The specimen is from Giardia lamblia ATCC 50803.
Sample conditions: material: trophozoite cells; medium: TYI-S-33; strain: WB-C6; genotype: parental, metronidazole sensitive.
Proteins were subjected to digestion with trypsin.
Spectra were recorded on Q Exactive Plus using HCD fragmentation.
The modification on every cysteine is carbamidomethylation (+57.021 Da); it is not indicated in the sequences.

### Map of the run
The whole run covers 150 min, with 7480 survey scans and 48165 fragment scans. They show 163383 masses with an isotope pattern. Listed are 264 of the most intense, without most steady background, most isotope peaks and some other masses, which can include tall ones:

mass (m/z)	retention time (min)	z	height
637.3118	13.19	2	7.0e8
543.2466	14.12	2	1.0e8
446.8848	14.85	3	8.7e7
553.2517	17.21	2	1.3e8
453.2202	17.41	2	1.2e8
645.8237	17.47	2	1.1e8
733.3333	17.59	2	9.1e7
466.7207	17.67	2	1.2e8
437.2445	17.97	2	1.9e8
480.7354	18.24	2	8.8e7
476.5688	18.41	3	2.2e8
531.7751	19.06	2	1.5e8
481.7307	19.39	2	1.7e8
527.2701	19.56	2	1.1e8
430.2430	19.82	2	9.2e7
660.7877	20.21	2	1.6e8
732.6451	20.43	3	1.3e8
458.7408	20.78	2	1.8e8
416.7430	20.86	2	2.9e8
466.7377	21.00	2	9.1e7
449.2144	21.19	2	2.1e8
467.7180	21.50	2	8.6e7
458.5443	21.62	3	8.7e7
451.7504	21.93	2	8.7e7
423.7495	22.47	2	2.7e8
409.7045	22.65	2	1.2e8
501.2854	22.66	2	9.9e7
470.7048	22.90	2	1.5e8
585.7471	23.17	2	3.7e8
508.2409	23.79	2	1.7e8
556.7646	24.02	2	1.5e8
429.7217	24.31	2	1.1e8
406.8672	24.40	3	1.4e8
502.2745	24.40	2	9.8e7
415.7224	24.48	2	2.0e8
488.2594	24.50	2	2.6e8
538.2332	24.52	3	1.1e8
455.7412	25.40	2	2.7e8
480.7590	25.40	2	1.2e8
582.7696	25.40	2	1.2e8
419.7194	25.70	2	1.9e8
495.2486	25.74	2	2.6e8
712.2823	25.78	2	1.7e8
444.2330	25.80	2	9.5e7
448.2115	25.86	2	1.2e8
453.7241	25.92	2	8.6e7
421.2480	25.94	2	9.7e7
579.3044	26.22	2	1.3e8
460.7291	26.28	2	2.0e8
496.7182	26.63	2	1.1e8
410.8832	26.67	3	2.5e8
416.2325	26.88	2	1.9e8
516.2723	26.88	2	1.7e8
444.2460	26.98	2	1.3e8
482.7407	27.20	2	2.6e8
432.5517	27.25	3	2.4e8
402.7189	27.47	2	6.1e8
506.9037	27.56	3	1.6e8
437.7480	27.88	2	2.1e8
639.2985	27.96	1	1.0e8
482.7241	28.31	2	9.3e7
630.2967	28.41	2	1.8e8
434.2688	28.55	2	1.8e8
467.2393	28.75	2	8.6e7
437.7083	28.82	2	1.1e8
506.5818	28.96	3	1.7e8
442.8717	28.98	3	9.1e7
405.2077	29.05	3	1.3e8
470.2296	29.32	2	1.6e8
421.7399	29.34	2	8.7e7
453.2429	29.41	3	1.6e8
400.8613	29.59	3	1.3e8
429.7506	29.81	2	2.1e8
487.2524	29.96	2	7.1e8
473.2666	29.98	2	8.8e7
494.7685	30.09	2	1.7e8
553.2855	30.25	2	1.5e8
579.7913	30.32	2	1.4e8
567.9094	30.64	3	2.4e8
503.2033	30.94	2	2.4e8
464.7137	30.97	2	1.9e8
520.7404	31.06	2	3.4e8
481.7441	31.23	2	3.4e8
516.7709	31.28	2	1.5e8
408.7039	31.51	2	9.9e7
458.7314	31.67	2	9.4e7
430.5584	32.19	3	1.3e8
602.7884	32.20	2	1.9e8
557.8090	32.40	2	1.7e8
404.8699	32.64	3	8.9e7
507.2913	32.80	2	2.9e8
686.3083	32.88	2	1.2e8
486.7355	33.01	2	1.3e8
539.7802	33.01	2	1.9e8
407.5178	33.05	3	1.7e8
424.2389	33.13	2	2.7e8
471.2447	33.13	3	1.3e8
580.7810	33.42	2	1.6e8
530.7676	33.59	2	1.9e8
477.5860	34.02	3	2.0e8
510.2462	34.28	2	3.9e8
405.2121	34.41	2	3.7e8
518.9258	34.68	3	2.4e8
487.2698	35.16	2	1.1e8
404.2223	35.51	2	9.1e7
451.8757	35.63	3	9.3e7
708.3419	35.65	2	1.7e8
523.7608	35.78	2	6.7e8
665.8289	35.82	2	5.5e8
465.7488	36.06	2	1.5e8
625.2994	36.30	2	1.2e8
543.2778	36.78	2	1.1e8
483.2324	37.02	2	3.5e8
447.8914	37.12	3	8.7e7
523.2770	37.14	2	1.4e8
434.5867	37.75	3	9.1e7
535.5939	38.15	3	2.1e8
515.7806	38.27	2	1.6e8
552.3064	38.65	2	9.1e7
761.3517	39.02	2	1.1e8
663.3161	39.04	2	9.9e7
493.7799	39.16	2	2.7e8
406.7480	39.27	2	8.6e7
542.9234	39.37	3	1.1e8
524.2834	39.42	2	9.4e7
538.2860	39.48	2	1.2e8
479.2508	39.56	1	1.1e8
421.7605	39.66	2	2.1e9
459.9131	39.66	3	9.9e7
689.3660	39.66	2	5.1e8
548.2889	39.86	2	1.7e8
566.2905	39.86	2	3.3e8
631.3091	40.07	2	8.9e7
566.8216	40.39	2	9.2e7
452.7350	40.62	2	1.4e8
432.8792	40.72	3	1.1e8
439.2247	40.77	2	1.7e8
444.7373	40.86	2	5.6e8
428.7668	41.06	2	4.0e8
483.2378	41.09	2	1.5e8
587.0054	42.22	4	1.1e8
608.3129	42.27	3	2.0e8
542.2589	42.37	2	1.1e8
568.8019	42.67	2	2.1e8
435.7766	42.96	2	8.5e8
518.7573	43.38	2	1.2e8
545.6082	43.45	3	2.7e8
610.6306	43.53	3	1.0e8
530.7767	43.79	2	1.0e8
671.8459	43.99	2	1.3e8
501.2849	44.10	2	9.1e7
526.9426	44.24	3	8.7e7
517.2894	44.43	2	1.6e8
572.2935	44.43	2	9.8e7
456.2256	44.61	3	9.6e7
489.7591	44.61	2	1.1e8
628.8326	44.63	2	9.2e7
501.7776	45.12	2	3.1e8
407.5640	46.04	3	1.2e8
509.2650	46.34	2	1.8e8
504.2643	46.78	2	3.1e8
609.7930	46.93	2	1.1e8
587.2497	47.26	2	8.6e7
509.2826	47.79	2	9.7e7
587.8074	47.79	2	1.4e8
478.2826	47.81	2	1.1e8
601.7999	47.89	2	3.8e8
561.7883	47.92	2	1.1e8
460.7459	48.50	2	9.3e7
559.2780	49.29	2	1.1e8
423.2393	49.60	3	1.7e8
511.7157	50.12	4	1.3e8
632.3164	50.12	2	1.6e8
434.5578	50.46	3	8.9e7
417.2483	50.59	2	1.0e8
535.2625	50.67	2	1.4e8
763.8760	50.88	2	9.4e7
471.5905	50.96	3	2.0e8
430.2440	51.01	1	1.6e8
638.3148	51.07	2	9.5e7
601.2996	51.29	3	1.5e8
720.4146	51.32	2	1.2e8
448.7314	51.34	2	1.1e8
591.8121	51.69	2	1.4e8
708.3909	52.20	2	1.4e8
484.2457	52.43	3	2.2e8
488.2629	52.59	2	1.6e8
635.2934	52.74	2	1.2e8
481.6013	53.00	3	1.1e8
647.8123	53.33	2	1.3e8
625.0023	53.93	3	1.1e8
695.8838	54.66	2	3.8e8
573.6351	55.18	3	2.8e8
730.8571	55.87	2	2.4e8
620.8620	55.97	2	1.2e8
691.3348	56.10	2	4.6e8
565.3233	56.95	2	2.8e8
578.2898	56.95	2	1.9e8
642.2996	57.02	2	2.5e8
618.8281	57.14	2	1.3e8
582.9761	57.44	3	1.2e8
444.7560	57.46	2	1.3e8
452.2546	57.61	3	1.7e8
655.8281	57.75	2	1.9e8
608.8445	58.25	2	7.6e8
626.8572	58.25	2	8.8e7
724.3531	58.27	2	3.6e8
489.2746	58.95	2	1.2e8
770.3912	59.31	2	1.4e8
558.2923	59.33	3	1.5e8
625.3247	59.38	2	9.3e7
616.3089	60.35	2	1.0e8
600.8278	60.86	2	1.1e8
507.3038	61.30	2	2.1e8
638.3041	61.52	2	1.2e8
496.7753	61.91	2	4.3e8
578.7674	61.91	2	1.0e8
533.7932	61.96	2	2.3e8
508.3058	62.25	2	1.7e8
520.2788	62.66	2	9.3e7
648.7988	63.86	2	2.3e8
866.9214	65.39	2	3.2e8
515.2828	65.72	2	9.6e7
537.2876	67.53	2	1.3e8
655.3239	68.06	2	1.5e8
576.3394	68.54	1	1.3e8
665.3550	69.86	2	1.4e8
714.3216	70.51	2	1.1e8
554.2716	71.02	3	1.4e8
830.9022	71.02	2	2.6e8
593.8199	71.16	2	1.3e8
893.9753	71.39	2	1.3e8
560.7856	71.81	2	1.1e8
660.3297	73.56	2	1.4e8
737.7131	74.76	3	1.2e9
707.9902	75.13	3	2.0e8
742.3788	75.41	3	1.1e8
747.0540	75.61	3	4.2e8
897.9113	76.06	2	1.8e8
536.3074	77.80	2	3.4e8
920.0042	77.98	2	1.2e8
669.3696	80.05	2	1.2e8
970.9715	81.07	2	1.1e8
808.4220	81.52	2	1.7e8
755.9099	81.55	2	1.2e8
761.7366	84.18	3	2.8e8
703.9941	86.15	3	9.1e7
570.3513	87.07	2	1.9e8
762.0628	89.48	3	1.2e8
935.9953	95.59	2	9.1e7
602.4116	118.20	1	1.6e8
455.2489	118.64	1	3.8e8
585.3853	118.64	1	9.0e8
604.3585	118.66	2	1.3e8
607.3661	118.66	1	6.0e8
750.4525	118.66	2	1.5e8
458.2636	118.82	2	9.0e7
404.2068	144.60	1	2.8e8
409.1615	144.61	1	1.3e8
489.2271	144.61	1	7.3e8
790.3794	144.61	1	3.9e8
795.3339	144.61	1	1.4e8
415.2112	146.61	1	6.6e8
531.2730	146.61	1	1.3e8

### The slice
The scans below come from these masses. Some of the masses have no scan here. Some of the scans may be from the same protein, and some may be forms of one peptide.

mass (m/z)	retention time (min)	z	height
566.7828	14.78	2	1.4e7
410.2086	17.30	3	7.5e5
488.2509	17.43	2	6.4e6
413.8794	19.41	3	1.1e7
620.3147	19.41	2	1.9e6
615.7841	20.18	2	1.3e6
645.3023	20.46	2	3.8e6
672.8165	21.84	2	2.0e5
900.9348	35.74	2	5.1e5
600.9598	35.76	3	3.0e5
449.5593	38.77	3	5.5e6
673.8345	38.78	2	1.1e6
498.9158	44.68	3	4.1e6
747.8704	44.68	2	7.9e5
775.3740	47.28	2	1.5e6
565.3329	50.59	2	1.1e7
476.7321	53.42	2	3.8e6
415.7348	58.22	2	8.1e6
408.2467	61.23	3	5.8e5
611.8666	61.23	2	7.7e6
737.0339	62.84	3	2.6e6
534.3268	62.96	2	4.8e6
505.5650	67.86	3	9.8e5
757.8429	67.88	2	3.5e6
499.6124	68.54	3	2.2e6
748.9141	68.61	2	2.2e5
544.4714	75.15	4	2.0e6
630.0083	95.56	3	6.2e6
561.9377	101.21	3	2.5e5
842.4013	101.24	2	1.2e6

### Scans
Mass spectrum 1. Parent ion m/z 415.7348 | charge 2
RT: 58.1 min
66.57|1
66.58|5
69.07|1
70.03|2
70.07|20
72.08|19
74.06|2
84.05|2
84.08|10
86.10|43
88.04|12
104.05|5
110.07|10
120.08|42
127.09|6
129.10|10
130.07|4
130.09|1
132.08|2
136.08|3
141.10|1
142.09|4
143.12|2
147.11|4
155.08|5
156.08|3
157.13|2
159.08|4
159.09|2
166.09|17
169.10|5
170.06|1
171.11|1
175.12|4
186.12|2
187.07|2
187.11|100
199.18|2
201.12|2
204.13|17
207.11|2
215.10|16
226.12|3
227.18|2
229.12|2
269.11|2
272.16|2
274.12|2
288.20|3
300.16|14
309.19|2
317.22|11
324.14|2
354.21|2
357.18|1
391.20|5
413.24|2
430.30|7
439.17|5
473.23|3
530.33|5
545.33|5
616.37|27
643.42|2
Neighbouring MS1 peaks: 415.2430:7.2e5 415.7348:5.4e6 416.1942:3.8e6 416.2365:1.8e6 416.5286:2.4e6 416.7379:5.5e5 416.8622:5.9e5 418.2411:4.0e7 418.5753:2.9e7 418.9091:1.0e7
Peak labels: 147.11 = y1 +K; 204.13 = y2 +G; 317.22 = y3 +L; 430.30 = y4 +I; 545.33 = y5 +D; 616.37 = y6 +A; 215.10 = b2 +DV; 129.10 = y1-H2O; 130.09 = y1-NH3; 186.12 = y2-H2O; 88.04 = a1; 187.11 = a2; 143.12 = int(VA-CO); 159.08 = int(AD-CO); 171.11 = int(VA); 187.07 = int(AD); 199.18 = int(IL-CO); 201.12 = int(DI-CO); 227.18 = int(IL); 229.12 = int(DI); 300.16 = int(ADI); 413.24 = int(ADIL); 72.08 = immonium V; 84.08 = immonium K-NH3; 86.10 = immonium L/I
Peptide call: DVADILGK, 0.99
Protein: Cyclin (GL50803_0017400, A8B8K3)

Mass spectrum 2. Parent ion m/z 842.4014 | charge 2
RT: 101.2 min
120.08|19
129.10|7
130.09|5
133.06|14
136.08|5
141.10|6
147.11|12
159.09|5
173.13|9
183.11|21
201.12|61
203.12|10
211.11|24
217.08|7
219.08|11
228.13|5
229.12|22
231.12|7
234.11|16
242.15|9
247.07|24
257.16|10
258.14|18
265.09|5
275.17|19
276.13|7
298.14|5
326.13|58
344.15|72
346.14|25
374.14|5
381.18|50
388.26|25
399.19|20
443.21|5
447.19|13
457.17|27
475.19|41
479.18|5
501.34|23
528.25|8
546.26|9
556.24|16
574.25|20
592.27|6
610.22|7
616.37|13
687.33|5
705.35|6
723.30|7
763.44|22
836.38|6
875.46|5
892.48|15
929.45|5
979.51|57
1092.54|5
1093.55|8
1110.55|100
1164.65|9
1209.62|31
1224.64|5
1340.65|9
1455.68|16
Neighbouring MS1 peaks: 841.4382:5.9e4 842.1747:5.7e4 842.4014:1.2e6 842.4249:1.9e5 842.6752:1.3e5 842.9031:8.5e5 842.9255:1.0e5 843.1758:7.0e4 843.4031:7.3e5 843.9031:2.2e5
Peak labels: 147.11 = y1 +K; 275.17 = y2 +Q; 388.26 = y3 +L; 501.34 = y4 +L; 616.37 = y5 +D; 763.44 = y6 +F; 892.48 = y7 +E; 979.51 = y8 +S; 1110.55 = y9 +M; 1209.62 = y10 +V; 1340.65 = y11 +M; 1455.68 = y12 +D; 229.12 = b2 +EV; 344.15 = b3 +D; 475.19 = b4 +M; 574.25 = b5 +V; 129.10 = y1-H2O; 130.09 = y1-NH3; 257.16 = y2-H2O; 258.14 = y2-NH3; 1092.54 = y9-H2O; 211.11 = b2-H2O; 326.13 = b3-H2O; 457.17 = b4-H2O; 556.24 = b5-H2O; 201.12 = a2; 447.19 = a4; 546.26 = a5; 203.12 = int(MV-CO); 217.08 = int(SE); 219.08 = int(MS); 231.12 = int(MV); 242.15 = int(LQ); 247.07 = int(DM); 346.14 = int(VDM); 479.18 = int(SEFD); 120.08 = immonium F
Peptide call: EVDMVMSEFDLLQK, 0.99
Protein: Vacuolar protein sorting 2 (GL50803_0029327, A8B7A7)

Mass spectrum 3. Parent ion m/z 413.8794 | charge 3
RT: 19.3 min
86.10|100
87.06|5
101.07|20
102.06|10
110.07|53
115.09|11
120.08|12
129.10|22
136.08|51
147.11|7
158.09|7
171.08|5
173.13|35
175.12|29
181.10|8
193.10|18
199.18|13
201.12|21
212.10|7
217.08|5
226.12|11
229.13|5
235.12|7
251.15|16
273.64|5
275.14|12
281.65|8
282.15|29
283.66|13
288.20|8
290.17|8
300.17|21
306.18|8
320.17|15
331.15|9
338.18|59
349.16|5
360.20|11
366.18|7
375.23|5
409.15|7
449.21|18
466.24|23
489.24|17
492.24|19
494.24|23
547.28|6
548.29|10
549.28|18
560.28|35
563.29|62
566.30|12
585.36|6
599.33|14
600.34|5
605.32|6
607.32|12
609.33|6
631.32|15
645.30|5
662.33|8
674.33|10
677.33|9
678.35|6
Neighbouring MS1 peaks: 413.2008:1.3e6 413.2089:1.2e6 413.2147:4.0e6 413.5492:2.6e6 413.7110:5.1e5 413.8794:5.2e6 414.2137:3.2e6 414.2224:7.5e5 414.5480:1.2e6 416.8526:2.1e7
Peak labels: 175.12 = y1 +R; 466.24 = y3 +QY; 563.29 = y4 +P; 282.15 = y4++; 201.12 = b2 +SI; 338.18 = b3 +H; 549.28 = b5 +PN; 275.14 = b5++; 158.09 = y1-NH3; 449.21 = y3-NH3; 273.64 = y4-NH3++; 674.33 = y5-NH3; 320.17 = b3-H2O; 173.13 = a2; 212.10 = int(PN); 226.12 = int(QP); 235.12 = int(HP); 251.15 = int(IH); 349.16 = int(HPN); 86.10 = immonium L/I; 87.06 = immonium N; 101.07 = immonium Q; 110.07 = immonium H; 136.08 = immonium Y
Peptide call: SIHPNQPQYR, 0.99
Protein: Cyclin (GL50803_0017400, A8B8K3)

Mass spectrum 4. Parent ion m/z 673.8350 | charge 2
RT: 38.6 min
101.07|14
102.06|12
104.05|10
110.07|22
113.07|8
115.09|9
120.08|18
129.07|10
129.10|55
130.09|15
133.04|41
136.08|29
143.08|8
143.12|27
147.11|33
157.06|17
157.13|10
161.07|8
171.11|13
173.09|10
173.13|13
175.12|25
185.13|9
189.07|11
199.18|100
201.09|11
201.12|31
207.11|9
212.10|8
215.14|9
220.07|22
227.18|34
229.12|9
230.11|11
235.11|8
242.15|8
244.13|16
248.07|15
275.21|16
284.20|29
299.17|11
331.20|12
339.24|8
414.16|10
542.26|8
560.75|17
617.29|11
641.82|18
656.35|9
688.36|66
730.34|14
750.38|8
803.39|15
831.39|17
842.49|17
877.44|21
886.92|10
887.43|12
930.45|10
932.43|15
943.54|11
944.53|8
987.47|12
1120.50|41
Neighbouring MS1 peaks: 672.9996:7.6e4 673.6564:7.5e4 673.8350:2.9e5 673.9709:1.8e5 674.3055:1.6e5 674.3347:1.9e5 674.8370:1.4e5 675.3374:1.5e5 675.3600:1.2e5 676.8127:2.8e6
Peak labels: 147.11 = y1 +K; 275.21 = y2 +K; 688.36 = y6; 803.39 = y7 +D; 932.43 = y8 +E; 1120.50 = y10 +GM; 560.75 = y10++; 617.29 = y11++ +L; 227.18 = b2 +LL; 284.20 = b3 +G; 129.10 = y1-H2O; 130.09 = y1-NH3; 199.18 = a2; 414.16 = int(DPSN); 102.06 = immonium E; 104.05 = immonium M
Peptide call: LLGMEDPSNDKK, 0.99
Protein: Cyclin (GL50803_0017400, A8B8K3)

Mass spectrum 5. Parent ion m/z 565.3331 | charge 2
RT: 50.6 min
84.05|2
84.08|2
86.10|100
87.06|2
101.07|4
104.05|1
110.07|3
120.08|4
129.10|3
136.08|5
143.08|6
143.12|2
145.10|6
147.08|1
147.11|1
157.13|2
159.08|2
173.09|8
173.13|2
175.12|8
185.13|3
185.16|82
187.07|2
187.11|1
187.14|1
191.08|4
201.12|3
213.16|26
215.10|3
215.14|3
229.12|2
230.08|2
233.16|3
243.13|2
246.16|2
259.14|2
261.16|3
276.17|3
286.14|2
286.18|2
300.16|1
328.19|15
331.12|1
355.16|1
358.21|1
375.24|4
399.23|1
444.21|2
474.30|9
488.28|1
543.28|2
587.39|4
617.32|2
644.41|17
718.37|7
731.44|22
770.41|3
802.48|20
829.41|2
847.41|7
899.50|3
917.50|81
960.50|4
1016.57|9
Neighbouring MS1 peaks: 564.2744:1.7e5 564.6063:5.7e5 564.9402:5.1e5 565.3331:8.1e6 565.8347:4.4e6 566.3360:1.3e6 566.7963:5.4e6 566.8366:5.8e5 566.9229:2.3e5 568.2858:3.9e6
Peak labels: 175.12 = y1 +R; 276.17 = y2 +T; 375.24 = y3 +V; 474.30 = y4 +V; 587.39 = y5 +I; 644.41 = y6 +G; 731.44 = y7 +S; 802.48 = y8 +A; 917.50 = y9 +D; 1016.57 = y10 +V; 213.16 = b2 +IV; 328.19 = b3 +D; 399.23 = b4 +A; 543.28 = b6 +SG; 259.14 = y2-NH3; 358.21 = y3-NH3; 899.50 = y9-H2O; 185.16 = a2; 159.08 = int(AS); 173.13 = int(VT-CO); 187.07 = int(DA); 187.11 = int(VD-CO); 201.12 = int(VT); 215.10 = int(VD); 286.14 = int(VDA); 331.12 = int(DASG); 86.10 = immonium L/I
Peptide call: IVDASGIVVTR, 0.99
Protein: Cyclin (GL50803_0017400, A8B8K3)

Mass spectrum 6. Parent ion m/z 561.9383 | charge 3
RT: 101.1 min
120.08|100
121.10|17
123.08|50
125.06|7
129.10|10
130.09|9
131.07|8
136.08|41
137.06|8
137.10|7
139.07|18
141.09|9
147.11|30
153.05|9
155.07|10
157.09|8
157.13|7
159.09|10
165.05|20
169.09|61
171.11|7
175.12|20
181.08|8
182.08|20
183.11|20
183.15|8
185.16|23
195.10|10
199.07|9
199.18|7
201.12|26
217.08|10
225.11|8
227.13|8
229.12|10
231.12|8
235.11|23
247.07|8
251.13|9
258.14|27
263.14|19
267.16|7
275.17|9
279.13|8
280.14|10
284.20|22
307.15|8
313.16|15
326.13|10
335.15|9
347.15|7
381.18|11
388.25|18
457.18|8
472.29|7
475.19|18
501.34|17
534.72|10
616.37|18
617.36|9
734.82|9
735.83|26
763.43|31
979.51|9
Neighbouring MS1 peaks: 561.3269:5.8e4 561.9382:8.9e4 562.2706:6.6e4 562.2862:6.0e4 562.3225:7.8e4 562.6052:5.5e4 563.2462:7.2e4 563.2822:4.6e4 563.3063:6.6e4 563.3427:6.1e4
Same neutral mass as scan 2, at another charge and at about the same time. Recurring here: scan 2's b4, y1, y2, y3, y4, y5, y6 and y8.
Peak labels: 147.11 = y1 +K; 275.17 = y2 +Q; 388.25 = y3 +L; 501.34 = y4 +L; 616.37 = y5 +D; 763.43 = y6 +F; 979.51 = y8 +SE; 229.12 = b2 +EV; 475.19 = b4 +DM; 129.10 = y1-H2O; 130.09 = y1-NH3; 258.14 = y2-NH3; 326.13 = b3-H2O; 457.18 = b4-H2O; 201.12 = a2; 120.08 = immonium F
Peptide call: EVDMVMSEFDLLQK, 0.99
Protein: Vacuolar protein sorting 2 (GL50803_0029327, A8B7A7)

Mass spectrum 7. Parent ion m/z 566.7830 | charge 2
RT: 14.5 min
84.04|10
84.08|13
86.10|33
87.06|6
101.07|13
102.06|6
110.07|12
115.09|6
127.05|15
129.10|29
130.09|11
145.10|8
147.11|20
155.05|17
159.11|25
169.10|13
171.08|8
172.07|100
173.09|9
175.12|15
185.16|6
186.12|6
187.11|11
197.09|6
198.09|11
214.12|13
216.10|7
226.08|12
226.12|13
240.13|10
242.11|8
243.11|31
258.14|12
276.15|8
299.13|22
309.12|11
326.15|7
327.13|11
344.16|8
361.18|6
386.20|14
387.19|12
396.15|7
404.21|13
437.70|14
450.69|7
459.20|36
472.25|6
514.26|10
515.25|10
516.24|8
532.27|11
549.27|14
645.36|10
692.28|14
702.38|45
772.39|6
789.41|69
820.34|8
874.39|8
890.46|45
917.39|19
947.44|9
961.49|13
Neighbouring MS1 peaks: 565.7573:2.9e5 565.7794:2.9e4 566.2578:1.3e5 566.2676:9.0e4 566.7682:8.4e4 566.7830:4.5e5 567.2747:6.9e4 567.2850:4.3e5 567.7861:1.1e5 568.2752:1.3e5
Peak labels: 147.11 = y1 +K; 276.15 = y2 +E; 404.21 = y3 +Q; 532.27 = y4 +Q; 645.36 = y5 +L; 702.38 = y6 +G; 789.41 = y7 +S; 890.46 = y8 +T; 961.49 = y9 +A; 172.07 = b2 +GN; 243.11 = b3 +A; 344.16 = b4 +T; 129.10 = y1-H2O; 130.09 = y1-NH3; 258.14 = y2-H2O; 386.20 = y3-H2O; 387.19 = y3-NH3; 514.26 = y4-H2O; 515.25 = y4-NH3; 772.39 = y7-NH3; 472.25 = y9-H2O++; 155.05 = b2-NH3; 226.08 = b3-NH3; 326.15 = b4-H2O; 327.13 = b4-NH3; 145.10 = int(AT-CO); 173.09 = int(AT); 84.04 = immonium E-H2O; 84.08 = immonium K-NH3; 86.10 = immonium L/I; 87.06 = immonium N; 101.07 = immonium Q; 102.06 = immonium E
Peptide call: GNATSGLQQEK, 0.99
Protein: Cyclin (GL50803_0017400, A8B8K3)

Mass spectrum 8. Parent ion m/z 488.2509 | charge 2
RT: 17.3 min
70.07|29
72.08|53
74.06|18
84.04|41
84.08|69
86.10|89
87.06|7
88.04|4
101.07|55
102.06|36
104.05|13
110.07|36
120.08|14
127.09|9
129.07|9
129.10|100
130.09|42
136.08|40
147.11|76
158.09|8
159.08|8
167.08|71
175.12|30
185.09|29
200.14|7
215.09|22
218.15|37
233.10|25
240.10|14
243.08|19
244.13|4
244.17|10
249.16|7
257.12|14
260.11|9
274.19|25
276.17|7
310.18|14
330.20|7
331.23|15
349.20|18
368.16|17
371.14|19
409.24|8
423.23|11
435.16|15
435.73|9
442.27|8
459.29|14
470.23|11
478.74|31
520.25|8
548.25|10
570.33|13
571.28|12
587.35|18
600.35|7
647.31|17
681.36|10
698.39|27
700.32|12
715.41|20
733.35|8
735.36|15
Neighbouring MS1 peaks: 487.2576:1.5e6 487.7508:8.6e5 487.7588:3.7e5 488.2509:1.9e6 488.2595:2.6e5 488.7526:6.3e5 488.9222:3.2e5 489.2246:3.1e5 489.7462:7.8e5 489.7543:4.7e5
Peak labels: 147.11 = y1 +K; 218.15 = y2 +A; 331.23 = y3 +L; 459.29 = y4 +Q; 587.35 = y5 +Q; 715.41 = y6 +Q; 129.10 = y1-H2O; 130.09 = y1-NH3; 200.14 = y2-H2O; 442.27 = y4-NH3; 570.33 = y5-NH3; 698.39 = y6-NH3; 243.08 = b2-H2O; 371.14 = b3-H2O; 102.06 = a1; 233.10 = a2; 84.04 = immonium E-H2O; 84.08 = immonium K-NH3; 86.10 = immonium L/I; 101.07 = immonium Q; 104.05 = immonium M
Peptide call: EMQQQLAK, 0.99
Protein: Vacuolar protein sorting 2 (GL50803_0029327, A8B7A7)

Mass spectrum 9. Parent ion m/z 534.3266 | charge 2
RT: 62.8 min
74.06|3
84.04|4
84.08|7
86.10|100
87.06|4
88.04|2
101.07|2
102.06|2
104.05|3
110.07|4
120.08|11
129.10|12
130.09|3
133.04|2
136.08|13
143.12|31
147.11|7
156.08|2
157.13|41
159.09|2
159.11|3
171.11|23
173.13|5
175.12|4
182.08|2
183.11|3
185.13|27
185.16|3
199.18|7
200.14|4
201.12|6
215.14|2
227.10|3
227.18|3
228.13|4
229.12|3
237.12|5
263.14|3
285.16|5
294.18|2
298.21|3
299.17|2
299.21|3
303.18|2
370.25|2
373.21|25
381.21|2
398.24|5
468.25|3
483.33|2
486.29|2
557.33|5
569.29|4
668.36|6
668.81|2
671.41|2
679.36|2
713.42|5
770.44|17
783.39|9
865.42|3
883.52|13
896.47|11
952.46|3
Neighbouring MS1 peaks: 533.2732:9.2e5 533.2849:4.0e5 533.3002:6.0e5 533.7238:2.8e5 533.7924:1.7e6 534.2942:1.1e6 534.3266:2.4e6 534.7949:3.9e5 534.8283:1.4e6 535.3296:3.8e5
Peak labels: 147.11 = y1 +K; 373.21 = y3 +PE; 486.29 = y4 +L; 557.33 = y5 +A; 713.42 = y7 +GV; 770.44 = y8 +G; 883.52 = y9 +L; 185.13 = b2 +AI; 298.21 = b3 +L; 129.10 = y1-H2O; 130.09 = y1-NH3; 157.13 = a2; 143.12 = int(LG-CO); 171.11 = int(LG); 199.18 = int(IL-CO); 227.10 = int(PE); 227.18 = int(IL); 228.13 = int(LGG); 285.16 = int(GGVA); 84.04 = immonium E-H2O; 84.08 = immonium K-NH3; 86.10 = immonium L/I; 102.06 = immonium E
Peptide call: AILGGVALPEK, 0.99
Protein: Cyclin (GL50803_0017400, A8B8K3)

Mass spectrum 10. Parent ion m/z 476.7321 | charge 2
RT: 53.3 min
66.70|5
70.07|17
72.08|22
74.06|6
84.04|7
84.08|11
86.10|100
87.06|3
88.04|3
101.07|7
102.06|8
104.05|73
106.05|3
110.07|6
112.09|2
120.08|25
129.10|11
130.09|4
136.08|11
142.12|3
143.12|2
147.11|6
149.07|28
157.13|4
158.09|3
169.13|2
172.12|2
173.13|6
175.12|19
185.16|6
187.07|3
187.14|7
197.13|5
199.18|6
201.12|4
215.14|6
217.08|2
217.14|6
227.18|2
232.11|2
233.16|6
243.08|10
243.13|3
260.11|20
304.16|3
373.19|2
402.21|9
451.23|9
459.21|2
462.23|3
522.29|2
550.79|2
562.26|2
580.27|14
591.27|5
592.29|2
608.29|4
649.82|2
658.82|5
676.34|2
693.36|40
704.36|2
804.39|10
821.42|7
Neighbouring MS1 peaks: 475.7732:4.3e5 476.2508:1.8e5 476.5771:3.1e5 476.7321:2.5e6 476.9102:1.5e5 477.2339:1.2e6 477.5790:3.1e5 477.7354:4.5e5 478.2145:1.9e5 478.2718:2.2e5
Peak labels: 175.12 = y1 +R; 304.16 = y2 +E; 451.23 = y3 +F; 580.27 = y4 +E; 693.36 = y5 +L; 821.42 = y6 +Q; 260.11 = b2 +MQ; 373.19 = b3 +L; 158.09 = y1-NH3; 562.26 = y4-H2O; 804.39 = y6-NH3; 402.21 = y6-H2O++; 243.08 = b2-NH3; 232.11 = a2; 215.14 = int(LE-CO); 243.13 = int(LE); 84.04 = immonium E-H2O; 86.10 = immonium L/I; 101.07 = immonium Q; 102.06 = immonium E; 104.05 = immonium M; 112.09 = immonium R-NH3; 120.08 = immonium F
Peptide call: MQLEFER, 0.99
Protein: Vacuolar protein sorting 2 (GL50803_0029327, A8B7A7)

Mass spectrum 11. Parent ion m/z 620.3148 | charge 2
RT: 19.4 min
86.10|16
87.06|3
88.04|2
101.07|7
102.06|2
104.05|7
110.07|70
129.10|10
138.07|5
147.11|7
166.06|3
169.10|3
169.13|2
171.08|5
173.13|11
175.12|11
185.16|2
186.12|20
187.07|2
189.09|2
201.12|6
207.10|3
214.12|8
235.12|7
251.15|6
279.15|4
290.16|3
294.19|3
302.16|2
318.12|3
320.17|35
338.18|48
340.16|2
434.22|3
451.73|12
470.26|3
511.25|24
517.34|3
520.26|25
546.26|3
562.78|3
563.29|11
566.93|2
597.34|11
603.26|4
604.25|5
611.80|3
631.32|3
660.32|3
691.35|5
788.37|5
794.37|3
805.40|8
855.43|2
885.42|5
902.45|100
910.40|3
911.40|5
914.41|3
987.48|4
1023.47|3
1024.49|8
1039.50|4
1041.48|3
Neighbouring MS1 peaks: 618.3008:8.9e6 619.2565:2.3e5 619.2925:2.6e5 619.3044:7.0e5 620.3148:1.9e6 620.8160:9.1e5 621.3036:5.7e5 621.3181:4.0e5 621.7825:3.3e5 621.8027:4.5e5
The same neutral mass as scan 3, in a different charge state and at about the same time. Shared peaks include that scan's b2, b3, y1 and y4.
Peak labels: 175.12 = y1 +R; 563.29 = y4 +PQY; 691.35 = y5 +Q; 805.40 = y6 +N; 1039.50 = y8 +HP; 520.26 = y8++; 201.12 = b2 +SI; 338.18 = b3 +H; 902.45 = b8; 451.73 = b8++; 546.26 = y4-NH3; 788.37 = y6-NH3; 320.17 = b3-H2O; 885.42 = b8-NH3; 173.13 = a2; 611.80 = p-NH3++; 235.12 = int(HP); 251.15 = int(IH); 340.16 = int(PNQ); 86.10 = immonium L/I; 87.06 = immonium N; 101.07 = immonium Q; 110.07 = immonium H
Peptide call: SIHPNQPQYR, 0.99
Protein: Cyclin (GL50803_0017400, A8B8K3)

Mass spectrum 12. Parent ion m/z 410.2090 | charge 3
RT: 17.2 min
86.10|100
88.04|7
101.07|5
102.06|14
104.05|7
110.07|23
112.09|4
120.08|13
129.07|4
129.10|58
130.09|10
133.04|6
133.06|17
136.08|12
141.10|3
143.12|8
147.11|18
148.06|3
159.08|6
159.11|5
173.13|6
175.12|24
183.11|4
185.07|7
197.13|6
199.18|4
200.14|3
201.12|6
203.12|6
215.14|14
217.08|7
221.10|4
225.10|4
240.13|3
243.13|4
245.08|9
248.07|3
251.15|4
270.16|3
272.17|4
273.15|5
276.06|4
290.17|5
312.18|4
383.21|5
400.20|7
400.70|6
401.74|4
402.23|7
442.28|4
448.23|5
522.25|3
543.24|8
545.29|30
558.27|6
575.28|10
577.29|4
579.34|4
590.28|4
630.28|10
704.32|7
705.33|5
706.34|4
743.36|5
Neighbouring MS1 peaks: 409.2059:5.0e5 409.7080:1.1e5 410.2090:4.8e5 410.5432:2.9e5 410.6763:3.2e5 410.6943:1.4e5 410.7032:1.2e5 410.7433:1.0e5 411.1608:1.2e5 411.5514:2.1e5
Peak labels: 175.12 = y1 +R; 312.18 = y2 +H; 383.21 = y3 +A; 543.24 = y4 +C; 630.28 = y5 +S; 743.36 = y6 +L; 558.27 = y9++ +KDE; 86.10 = immonium L/I; 88.04 = immonium D; 102.06 = immonium E; 110.07 = immonium H; 112.09 = immonium R-NH3; 133.04 = immonium C(cam)
Peptide call: LKDELSCAHR, 0.99
Protein: Kinase, NEK (GL50803_0017084, A8BV80)

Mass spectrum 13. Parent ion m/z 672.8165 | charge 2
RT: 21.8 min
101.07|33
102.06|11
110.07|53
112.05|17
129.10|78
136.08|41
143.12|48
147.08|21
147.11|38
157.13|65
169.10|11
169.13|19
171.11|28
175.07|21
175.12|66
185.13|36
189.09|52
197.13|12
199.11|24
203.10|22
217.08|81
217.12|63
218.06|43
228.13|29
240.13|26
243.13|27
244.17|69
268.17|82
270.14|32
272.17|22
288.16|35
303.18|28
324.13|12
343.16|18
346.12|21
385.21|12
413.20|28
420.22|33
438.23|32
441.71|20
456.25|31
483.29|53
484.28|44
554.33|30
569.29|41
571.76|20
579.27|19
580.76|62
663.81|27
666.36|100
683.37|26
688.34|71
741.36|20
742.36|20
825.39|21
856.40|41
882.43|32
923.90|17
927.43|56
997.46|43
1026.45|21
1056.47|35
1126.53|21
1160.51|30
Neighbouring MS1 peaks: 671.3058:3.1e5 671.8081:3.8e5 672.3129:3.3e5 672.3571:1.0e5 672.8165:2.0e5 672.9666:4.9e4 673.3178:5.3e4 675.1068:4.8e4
Peak labels: 175.12 = y1 +R; 303.18 = y2 +Q; 741.36 = y6; 856.40 = y7 +D; 927.43 = y8 +A; 1056.47 = y9 +E; 175.07 = b2 +SS; 288.16 = b3 +L; 270.14 = b3-H2O; 147.08 = a2; 101.07 = immonium Q; 102.06 = immonium E; 110.07 = immonium H; 742.36 = y6 M+1
Peptide call: SSLEADATHEQR picked at isotope +1, 0.99
Protein: non-specific serine/threonine protein kinase (GL50803_00114937, A8B4R7)

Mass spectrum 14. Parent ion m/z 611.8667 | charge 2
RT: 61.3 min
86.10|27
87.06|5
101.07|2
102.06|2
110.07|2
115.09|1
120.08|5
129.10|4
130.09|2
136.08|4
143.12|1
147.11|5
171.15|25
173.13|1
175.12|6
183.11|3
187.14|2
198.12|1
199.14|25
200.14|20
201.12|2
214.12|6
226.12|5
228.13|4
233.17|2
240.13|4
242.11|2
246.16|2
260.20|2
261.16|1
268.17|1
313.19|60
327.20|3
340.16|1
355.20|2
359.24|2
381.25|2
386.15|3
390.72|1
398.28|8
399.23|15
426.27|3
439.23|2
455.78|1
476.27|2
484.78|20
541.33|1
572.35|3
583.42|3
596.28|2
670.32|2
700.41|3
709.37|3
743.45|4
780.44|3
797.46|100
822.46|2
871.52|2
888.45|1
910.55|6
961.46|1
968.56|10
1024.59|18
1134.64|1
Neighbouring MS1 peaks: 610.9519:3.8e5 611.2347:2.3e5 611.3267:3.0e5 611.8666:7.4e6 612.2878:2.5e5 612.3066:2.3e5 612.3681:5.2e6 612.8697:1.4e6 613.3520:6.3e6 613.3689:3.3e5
Peak labels: 175.12 = y1 +R; 246.16 = y2 +A; 359.24 = y3 +L; 572.35 = y5 +NV; 700.41 = y6 +Q; 797.46 = y7 +P; 399.23 = y7++; 910.55 = y8 +I; 455.78 = y8++; 1024.59 = y9 +N; 199.14 = b2 +VV; 313.19 = b3 +N; 426.27 = b4 +I; 780.44 = y7-NH3; 390.72 = y7-NH3++; 171.15 = a2; 398.28 = a4; 198.12 = int(PQ-CO); 200.14 = int(NI-CO); 214.12 = int(VN); 226.12 = int(PQ); 228.13 = int(NI); 327.20 = int(VNI); 340.16 = int(PQN); 439.23 = int(PQNV); 86.10 = immonium L/I; 87.06 = immonium N; 101.07 = immonium Q
Peptide call: VVNIPQNVLAR, 0.99
Protein: Cyclin (GL50803_0017400, A8B8K3)

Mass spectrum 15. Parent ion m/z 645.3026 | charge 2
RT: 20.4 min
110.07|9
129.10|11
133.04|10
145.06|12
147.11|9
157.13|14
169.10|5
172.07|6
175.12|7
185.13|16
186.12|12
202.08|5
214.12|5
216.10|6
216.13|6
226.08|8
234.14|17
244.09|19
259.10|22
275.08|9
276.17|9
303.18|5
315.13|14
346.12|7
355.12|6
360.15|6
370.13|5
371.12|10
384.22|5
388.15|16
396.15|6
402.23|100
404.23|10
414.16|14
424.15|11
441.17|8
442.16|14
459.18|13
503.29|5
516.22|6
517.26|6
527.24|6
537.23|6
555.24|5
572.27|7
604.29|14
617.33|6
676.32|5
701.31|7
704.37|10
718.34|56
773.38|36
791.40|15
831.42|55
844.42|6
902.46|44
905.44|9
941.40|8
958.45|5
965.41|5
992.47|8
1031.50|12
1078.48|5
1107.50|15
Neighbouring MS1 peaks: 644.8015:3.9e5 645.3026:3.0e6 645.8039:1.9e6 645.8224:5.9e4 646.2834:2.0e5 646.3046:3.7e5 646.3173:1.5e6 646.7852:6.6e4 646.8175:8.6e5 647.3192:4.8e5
Peak labels: 147.11 = y1 +K; 234.14 = y2 +S; 402.23 = y4 +PA; 517.26 = y5 +D; 604.29 = y6 +S; 718.34 = y7 +N; 831.42 = y8 +L; 902.46 = y9 +A; 1031.50 = y10 +E; 145.06 = b2 +SG; 259.10 = b3 +N; 388.15 = b4 +E; 459.18 = b5 +A; 572.27 = b6 +L; 129.10 = y1-H2O; 216.13 = y2-H2O; 384.22 = y4-H2O; 701.31 = y7-NH3; 370.13 = b4-H2O; 371.12 = b4-NH3; 441.17 = b5-H2O; 442.16 = b5-NH3; 555.24 = b6-NH3; 360.15 = a4; 157.13 = int(AL-CO); 169.10 = int(PA); 172.07 = int(GN); 185.13 = int(AL); 202.08 = int(NS); 216.10 = int(NE-CO); 226.08 = int(NE-H2O); 244.09 = int(NE); 315.13 = int(NEA); 414.16 = int(NSDP)
Peptide call: SGNEALNSDPASK, 0.99
Protein: 60S ribosome subunit biogenesis protein NIP7 homolog (GL50803_006177, A0A644FBH1)

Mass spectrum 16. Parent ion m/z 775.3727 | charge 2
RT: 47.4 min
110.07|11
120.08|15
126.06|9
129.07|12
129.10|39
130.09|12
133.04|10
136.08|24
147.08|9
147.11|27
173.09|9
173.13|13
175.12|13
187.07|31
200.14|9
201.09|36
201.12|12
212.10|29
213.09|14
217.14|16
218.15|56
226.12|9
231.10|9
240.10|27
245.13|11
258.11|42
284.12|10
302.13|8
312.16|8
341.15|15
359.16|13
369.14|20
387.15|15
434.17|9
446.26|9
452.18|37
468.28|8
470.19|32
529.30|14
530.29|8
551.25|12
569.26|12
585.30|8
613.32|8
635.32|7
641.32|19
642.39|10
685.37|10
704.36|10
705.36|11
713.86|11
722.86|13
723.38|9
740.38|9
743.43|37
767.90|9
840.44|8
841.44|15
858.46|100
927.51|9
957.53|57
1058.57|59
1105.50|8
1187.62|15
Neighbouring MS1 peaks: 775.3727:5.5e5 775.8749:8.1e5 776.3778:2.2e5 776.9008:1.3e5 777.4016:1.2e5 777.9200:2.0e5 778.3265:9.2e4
Peak labels: 147.11 = y1 +K; 704.36 = y7; 245.13 = b2 +ML; 129.10 = y1-H2O; 130.09 = y1-NH3; 585.30 = y6-H2O; 217.14 = a2; 133.04 = immonium C(cam)
Peptide call: MLEAGCAITSPNTGK, 0.45; something else, 0.55
Protein: non-specific serine/threonine protein kinase (GL50803_00114937, A8B4R7), if the peptide is right

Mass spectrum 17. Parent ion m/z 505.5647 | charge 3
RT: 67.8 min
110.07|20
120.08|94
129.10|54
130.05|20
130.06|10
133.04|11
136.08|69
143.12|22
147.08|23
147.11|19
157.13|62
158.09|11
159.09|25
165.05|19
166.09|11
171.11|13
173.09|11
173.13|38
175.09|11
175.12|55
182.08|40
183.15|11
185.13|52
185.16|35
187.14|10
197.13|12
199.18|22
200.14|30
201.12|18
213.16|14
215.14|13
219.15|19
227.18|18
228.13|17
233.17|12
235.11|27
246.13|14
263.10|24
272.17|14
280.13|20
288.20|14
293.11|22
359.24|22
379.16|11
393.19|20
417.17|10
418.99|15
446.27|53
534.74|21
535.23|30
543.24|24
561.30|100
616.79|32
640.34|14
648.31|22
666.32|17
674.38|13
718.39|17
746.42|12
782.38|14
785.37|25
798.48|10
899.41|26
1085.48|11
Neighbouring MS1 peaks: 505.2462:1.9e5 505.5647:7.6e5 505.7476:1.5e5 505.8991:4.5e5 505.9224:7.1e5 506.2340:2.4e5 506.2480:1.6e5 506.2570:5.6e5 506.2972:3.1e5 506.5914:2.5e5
Peak labels: 175.12 = y1 +R; 288.20 = y2 +I; 359.24 = y3 +A; 446.27 = y4 +S; 561.30 = y5 +D; 674.38 = y6 +L; 379.16 = b3 +QSY; 158.09 = y1-NH3; 136.08 = immonium Y
Peptide call: QSYMEDSLDSAIR, 0.99
Protein: Vacuolar protein sorting 2 (GL50803_0029327, A8B7A7)

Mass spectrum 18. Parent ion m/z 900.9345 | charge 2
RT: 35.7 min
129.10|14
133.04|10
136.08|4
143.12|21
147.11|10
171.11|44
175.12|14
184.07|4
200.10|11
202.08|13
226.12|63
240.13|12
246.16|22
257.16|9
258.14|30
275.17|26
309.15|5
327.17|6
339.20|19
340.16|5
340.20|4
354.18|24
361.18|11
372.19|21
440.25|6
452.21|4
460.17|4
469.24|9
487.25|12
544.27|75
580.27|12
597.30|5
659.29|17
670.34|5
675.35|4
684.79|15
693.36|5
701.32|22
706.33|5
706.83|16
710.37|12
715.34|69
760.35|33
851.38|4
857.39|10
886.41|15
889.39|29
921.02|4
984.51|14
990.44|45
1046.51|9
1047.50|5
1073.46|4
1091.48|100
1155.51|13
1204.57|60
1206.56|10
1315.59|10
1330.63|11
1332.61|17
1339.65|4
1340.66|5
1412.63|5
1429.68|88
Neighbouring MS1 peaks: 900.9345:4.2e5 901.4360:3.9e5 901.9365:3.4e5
Peak labels: 147.11 = y1 +K; 275.17 = y2 +Q; 487.25 = y4 +PD; 544.27 = y5 +G; 659.29 = y6 +D; 760.35 = y7 +T; 889.39 = y8 +E; 990.44 = y9 +T; 1091.48 = y10 +T; 1204.57 = y11 +L; 1332.61 = y12 +Q; 1429.68 = y13 +P; 715.34 = y13++; 171.11 = b2 +VA; 258.14 = b3 +S; 372.19 = b4 +N; 469.24 = b5 +P; 597.30 = b6 +Q; 129.10 = y1-H2O; 257.16 = y2-H2O; 1073.46 = y10-H2O; 1315.59 = y12-NH3; 706.33 = y13-H2O++; 706.83 = y13-NH3++; 240.13 = b3-H2O; 354.18 = b4-H2O; 452.21 = b5-NH3; 580.27 = b6-NH3; 693.36 = b7-NH3; 143.12 = a2; 184.07 = int(SN-H2O); 202.08 = int(SN); 226.12 = int(PQ); 339.20 = int(PQL); 340.16 = int(NPQ); 440.25 = int(PQLT); 670.34 = int(PQLTTE)
Peptide call: VASNPQLTTETDGPDQK, 0.99
Protein: RNA pol II accessory factor, Cdc73 family, C-terminal domain-containing protein (GL50803_0021063, A8BE03)

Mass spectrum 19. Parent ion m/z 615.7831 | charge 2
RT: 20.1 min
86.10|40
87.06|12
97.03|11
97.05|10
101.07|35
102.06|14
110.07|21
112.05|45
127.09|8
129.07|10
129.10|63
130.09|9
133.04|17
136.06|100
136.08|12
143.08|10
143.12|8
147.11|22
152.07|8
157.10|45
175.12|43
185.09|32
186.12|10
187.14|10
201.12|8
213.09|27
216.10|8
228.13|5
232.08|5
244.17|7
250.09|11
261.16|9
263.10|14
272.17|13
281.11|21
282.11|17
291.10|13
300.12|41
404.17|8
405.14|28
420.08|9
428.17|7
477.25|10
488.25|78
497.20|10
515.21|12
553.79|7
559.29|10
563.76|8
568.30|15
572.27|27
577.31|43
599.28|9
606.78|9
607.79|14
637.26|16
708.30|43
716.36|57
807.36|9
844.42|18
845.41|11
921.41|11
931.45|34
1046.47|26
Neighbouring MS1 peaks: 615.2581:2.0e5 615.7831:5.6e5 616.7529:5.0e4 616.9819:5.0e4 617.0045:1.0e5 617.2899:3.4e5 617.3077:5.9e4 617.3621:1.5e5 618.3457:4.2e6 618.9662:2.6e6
Peak labels: 175.12 = y1 +R; 488.25 = y4 +PSE; 716.36 = y6 +VE; 844.42 = y7 +Q; 931.45 = y8 +S; 1046.47 = y9 +D; 572.27 = y10++ +P; 185.09 = b2 +SP; 300.12 = b3 +D; 515.21 = b5 +SQ; 599.28 = y5-H2O; 282.11 = b3-H2O; 497.20 = b5-H2O; 157.10 = a2; 606.78 = p-H2O++; 428.17 = int(PDSQ); 101.07 = immonium Q; 102.06 = immonium E
Peptide call: SPDSQVEPSER, 0.99
Protein: RNA pol II accessory factor, Cdc73 family, C-terminal domain-containing protein (GL50803_0021063, A8BE03)

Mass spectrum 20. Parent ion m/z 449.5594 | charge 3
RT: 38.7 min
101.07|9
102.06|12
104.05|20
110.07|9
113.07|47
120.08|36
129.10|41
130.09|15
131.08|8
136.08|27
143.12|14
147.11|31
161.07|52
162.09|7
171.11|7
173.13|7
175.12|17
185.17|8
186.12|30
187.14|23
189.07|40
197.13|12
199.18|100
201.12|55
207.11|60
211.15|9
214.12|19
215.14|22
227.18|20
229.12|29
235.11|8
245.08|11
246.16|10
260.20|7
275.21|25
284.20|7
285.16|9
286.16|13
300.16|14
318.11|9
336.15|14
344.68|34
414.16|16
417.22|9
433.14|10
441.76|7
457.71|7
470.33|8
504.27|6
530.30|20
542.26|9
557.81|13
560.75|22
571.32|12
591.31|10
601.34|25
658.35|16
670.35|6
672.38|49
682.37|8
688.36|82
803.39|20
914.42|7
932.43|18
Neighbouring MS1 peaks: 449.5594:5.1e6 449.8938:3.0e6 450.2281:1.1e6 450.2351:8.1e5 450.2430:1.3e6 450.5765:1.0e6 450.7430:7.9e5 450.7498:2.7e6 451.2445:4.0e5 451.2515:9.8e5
The same neutral mass as scan 4, at another charge and at about the same time. Shared peaks include that scan's b2, b3, y1, y2, y6, y7, y8 and y10++.
Peak labels: 147.11 = y1 +K; 275.21 = y2 +K; 504.27 = y4 +ND; 591.31 = y5 +S; 688.36 = y6 +P; 344.68 = y6++; 803.39 = y7 +D; 932.43 = y8 +E; 560.75 = y10++ +GM; 227.18 = b2 +LL; 284.20 = b3 +G; 129.10 = y1-H2O; 130.09 = y1-NH3; 670.35 = y6-H2O; 914.42 = y8-H2O; 457.71 = y8-H2O++; 199.18 = a2; 318.11 = int(GME); 414.16 = int(DPSN); 433.14 = int(GMED); 542.26 = int(PSNDK); 102.06 = immonium E; 104.05 = immonium M
Peptide call: LLGMEDPSNDKK, 0.99
Protein: Cyclin (GL50803_0017400, A8B8K3)

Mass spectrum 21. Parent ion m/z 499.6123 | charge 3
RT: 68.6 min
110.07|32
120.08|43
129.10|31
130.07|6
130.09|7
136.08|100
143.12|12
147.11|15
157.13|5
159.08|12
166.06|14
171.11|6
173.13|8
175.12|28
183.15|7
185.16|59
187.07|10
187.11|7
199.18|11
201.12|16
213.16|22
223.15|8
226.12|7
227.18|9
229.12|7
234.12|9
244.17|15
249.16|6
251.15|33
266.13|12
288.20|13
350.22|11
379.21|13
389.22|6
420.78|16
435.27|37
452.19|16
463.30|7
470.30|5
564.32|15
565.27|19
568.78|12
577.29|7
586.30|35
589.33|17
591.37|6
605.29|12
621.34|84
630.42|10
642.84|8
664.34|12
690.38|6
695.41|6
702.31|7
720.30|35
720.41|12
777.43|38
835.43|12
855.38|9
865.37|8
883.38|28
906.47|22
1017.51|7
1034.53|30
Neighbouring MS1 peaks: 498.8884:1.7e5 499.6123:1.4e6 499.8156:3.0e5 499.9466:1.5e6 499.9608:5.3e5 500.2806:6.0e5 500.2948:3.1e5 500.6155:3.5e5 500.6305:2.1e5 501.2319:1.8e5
Peak labels: 175.12 = y1 +R; 288.20 = y2 +L; 435.27 = y3 +F; 564.32 = y4 +E; 621.34 = y5 +G; 720.41 = y6 +V; 835.43 = y7 +D; 906.47 = y8 +A; 1034.53 = y9 +Q; 586.30 = y10++ +H; 642.84 = y11++ +I; 213.16 = b2 +IV; 463.30 = b4 +IH; 591.37 = b5 +Q; 777.43 = b7 +AD; 389.22 = b7++; 1017.51 = y9-NH3; 577.29 = y10-H2O++; 185.16 = a2; 159.08 = int(AD-CO); 187.07 = int(AD); 223.15 = int(IH-CO); 251.15 = int(IH); 266.13 = int(HQ); 350.22 = int(VIH); 379.21 = int(IHQ); 452.19 = int(HQAD); 110.07 = immonium H; 120.08 = immonium F
Peptide call: IVIHQADVGEFLR, 0.99
Protein: 60S ribosome subunit biogenesis protein NIP7 homolog (GL50803_006177, A0A644FBH1)

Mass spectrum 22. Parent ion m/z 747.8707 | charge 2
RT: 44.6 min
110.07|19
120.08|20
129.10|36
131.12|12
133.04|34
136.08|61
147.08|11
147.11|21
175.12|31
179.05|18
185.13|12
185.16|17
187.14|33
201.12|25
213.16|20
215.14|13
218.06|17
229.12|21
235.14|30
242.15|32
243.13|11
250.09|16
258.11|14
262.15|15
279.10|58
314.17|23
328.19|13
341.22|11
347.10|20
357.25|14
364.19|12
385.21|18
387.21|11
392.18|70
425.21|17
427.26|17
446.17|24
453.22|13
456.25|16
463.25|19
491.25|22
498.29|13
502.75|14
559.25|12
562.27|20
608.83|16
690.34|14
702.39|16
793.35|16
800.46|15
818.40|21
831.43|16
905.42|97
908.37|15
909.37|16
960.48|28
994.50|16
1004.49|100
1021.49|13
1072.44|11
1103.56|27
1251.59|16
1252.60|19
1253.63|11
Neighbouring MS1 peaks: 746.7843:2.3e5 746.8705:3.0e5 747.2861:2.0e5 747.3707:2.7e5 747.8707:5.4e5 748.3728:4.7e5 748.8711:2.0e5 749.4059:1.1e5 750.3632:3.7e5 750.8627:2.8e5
Peak labels: 175.12 = y1 +R; 262.15 = y2 +S; 425.21 = y3 +Y; 562.27 = y4 +H; 690.34 = y5 +Q; 818.40 = y6 +Q; 905.42 = y7 +S; 453.22 = y7++; 1004.49 = y8 +V; 502.75 = y8++; 1103.56 = y9 +V; 608.83 = y10++ +L; 279.10 = b2 +YD; 392.18 = b3 +L; 491.25 = b4 +V; 364.19 = a3; 463.25 = a4; 185.16 = int(LV-CO); 201.12 = int(DL-CO); 213.16 = int(LV); 229.12 = int(DL); 328.19 = int(DLV); 427.26 = int(DLVV); 110.07 = immonium H; 136.08 = immonium Y
Peptide call: YDLVVSQQHYSR, 0.99
Protein: Cyclin (GL50803_0017400, A8B8K3)

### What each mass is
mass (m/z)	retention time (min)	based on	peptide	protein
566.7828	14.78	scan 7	GNATSGLQQEK	Cyclin (A8B8K3)
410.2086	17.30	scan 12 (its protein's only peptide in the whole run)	LKDELSCAHR	Kinase, NEK (A8BV80) (rests on one peptide)
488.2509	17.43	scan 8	EMQQQLAK	Vacuolar protein sorting 2 (A8B7A7)
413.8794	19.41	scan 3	SIHPNQPQYR	Cyclin (A8B8K3)
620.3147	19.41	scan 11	SIHPNQPQYR	Cyclin (A8B8K3)
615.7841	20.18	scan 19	SPDSQVEPSER	RNA pol II accessory factor, Cdc73 family, C-terminal domain-containing protein (A8BE03)
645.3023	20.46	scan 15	SGNEALNSDPASK	60S ribosome subunit biogenesis protein NIP7 homolog (A0A644FBH1)
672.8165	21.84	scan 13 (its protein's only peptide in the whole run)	SSLEADATHEQR picked at isotope +1	non-specific serine/threonine protein kinase (A8B4R7) (rests on one peptide)
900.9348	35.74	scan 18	VASNPQLTTETDGPDQK	RNA pol II accessory factor, Cdc73 family, C-terminal domain-containing protein (A8BE03)
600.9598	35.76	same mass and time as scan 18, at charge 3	VASNPQLTTETDGPDQK	RNA pol II accessory factor, Cdc73 family, C-terminal domain-containing protein (A8BE03)
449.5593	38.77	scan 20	LLGMEDPSNDKK	Cyclin (A8B8K3)
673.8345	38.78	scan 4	LLGMEDPSNDKK	Cyclin (A8B8K3)
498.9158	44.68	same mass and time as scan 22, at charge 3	YDLVVSQQHYSR	Cyclin (A8B8K3)
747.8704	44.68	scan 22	YDLVVSQQHYSR	Cyclin (A8B8K3)
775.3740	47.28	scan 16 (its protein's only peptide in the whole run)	MLEAGCAITSPNTGK (only a guess)	non-specific serine/threonine protein kinase (A8B4R7), if the peptide is right (rests on one peptide)
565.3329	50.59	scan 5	IVDASGIVVTR	Cyclin (A8B8K3)
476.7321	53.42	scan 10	MQLEFER	Vacuolar protein sorting 2 (A8B7A7)
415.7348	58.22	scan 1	DVADILGK	Cyclin (A8B8K3)
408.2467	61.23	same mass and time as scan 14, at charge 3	VVNIPQNVLAR	Cyclin (A8B8K3)
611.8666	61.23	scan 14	VVNIPQNVLAR	Cyclin (A8B8K3)
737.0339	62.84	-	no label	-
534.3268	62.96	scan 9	AILGGVALPEK	Cyclin (A8B8K3)
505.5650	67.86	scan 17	QSYMEDSLDSAIR	Vacuolar protein sorting 2 (A8B7A7)
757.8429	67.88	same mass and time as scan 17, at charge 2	QSYMEDSLDSAIR	Vacuolar protein sorting 2 (A8B7A7)
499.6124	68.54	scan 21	IVIHQADVGEFLR	60S ribosome subunit biogenesis protein NIP7 homolog (A0A644FBH1)
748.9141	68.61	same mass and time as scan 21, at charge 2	IVIHQADVGEFLR	60S ribosome subunit biogenesis protein NIP7 homolog (A0A644FBH1)
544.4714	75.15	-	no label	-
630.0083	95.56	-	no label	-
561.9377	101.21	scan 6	EVDMVMSEFDLLQK	Vacuolar protein sorting 2 (A8B7A7)
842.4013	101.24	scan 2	EVDMVMSEFDLLQK	Vacuolar protein sorting 2 (A8B7A7)

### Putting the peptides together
- Scans 1, 3, 4, 5, 7, 9, 11, 14, 20 and 22: 8 peptides of Cyclin (GL50803_0017400, A8B8K3). These scans cover residues 53-62, 126-136, 167-177, 188-199, 235-242, 248-258, 286-297 and 302-312 of its 314 residues.
- Scans 2, 6, 8, 10 and 17: 4 peptides of Vacuolar protein sorting 2 (GL50803_0029327, A8B7A7). These scans cover residues 29-35, 116-123, 135-147 and 158-171 of its 200 residues.
- Scans 15 and 21: 2 peptides of 60S ribosome subunit biogenesis protein NIP7 homolog (GL50803_006177, A0A644FBH1). These scans cover residues 149-174 of its 180 residues.
- Scans 18 and 19: 2 peptides of RNA pol II accessory factor, Cdc73 family, C-terminal domain-containing protein (GL50803_0021063, A8BE03). These scans cover residues 281-297 and 465-475 of its 679 residues.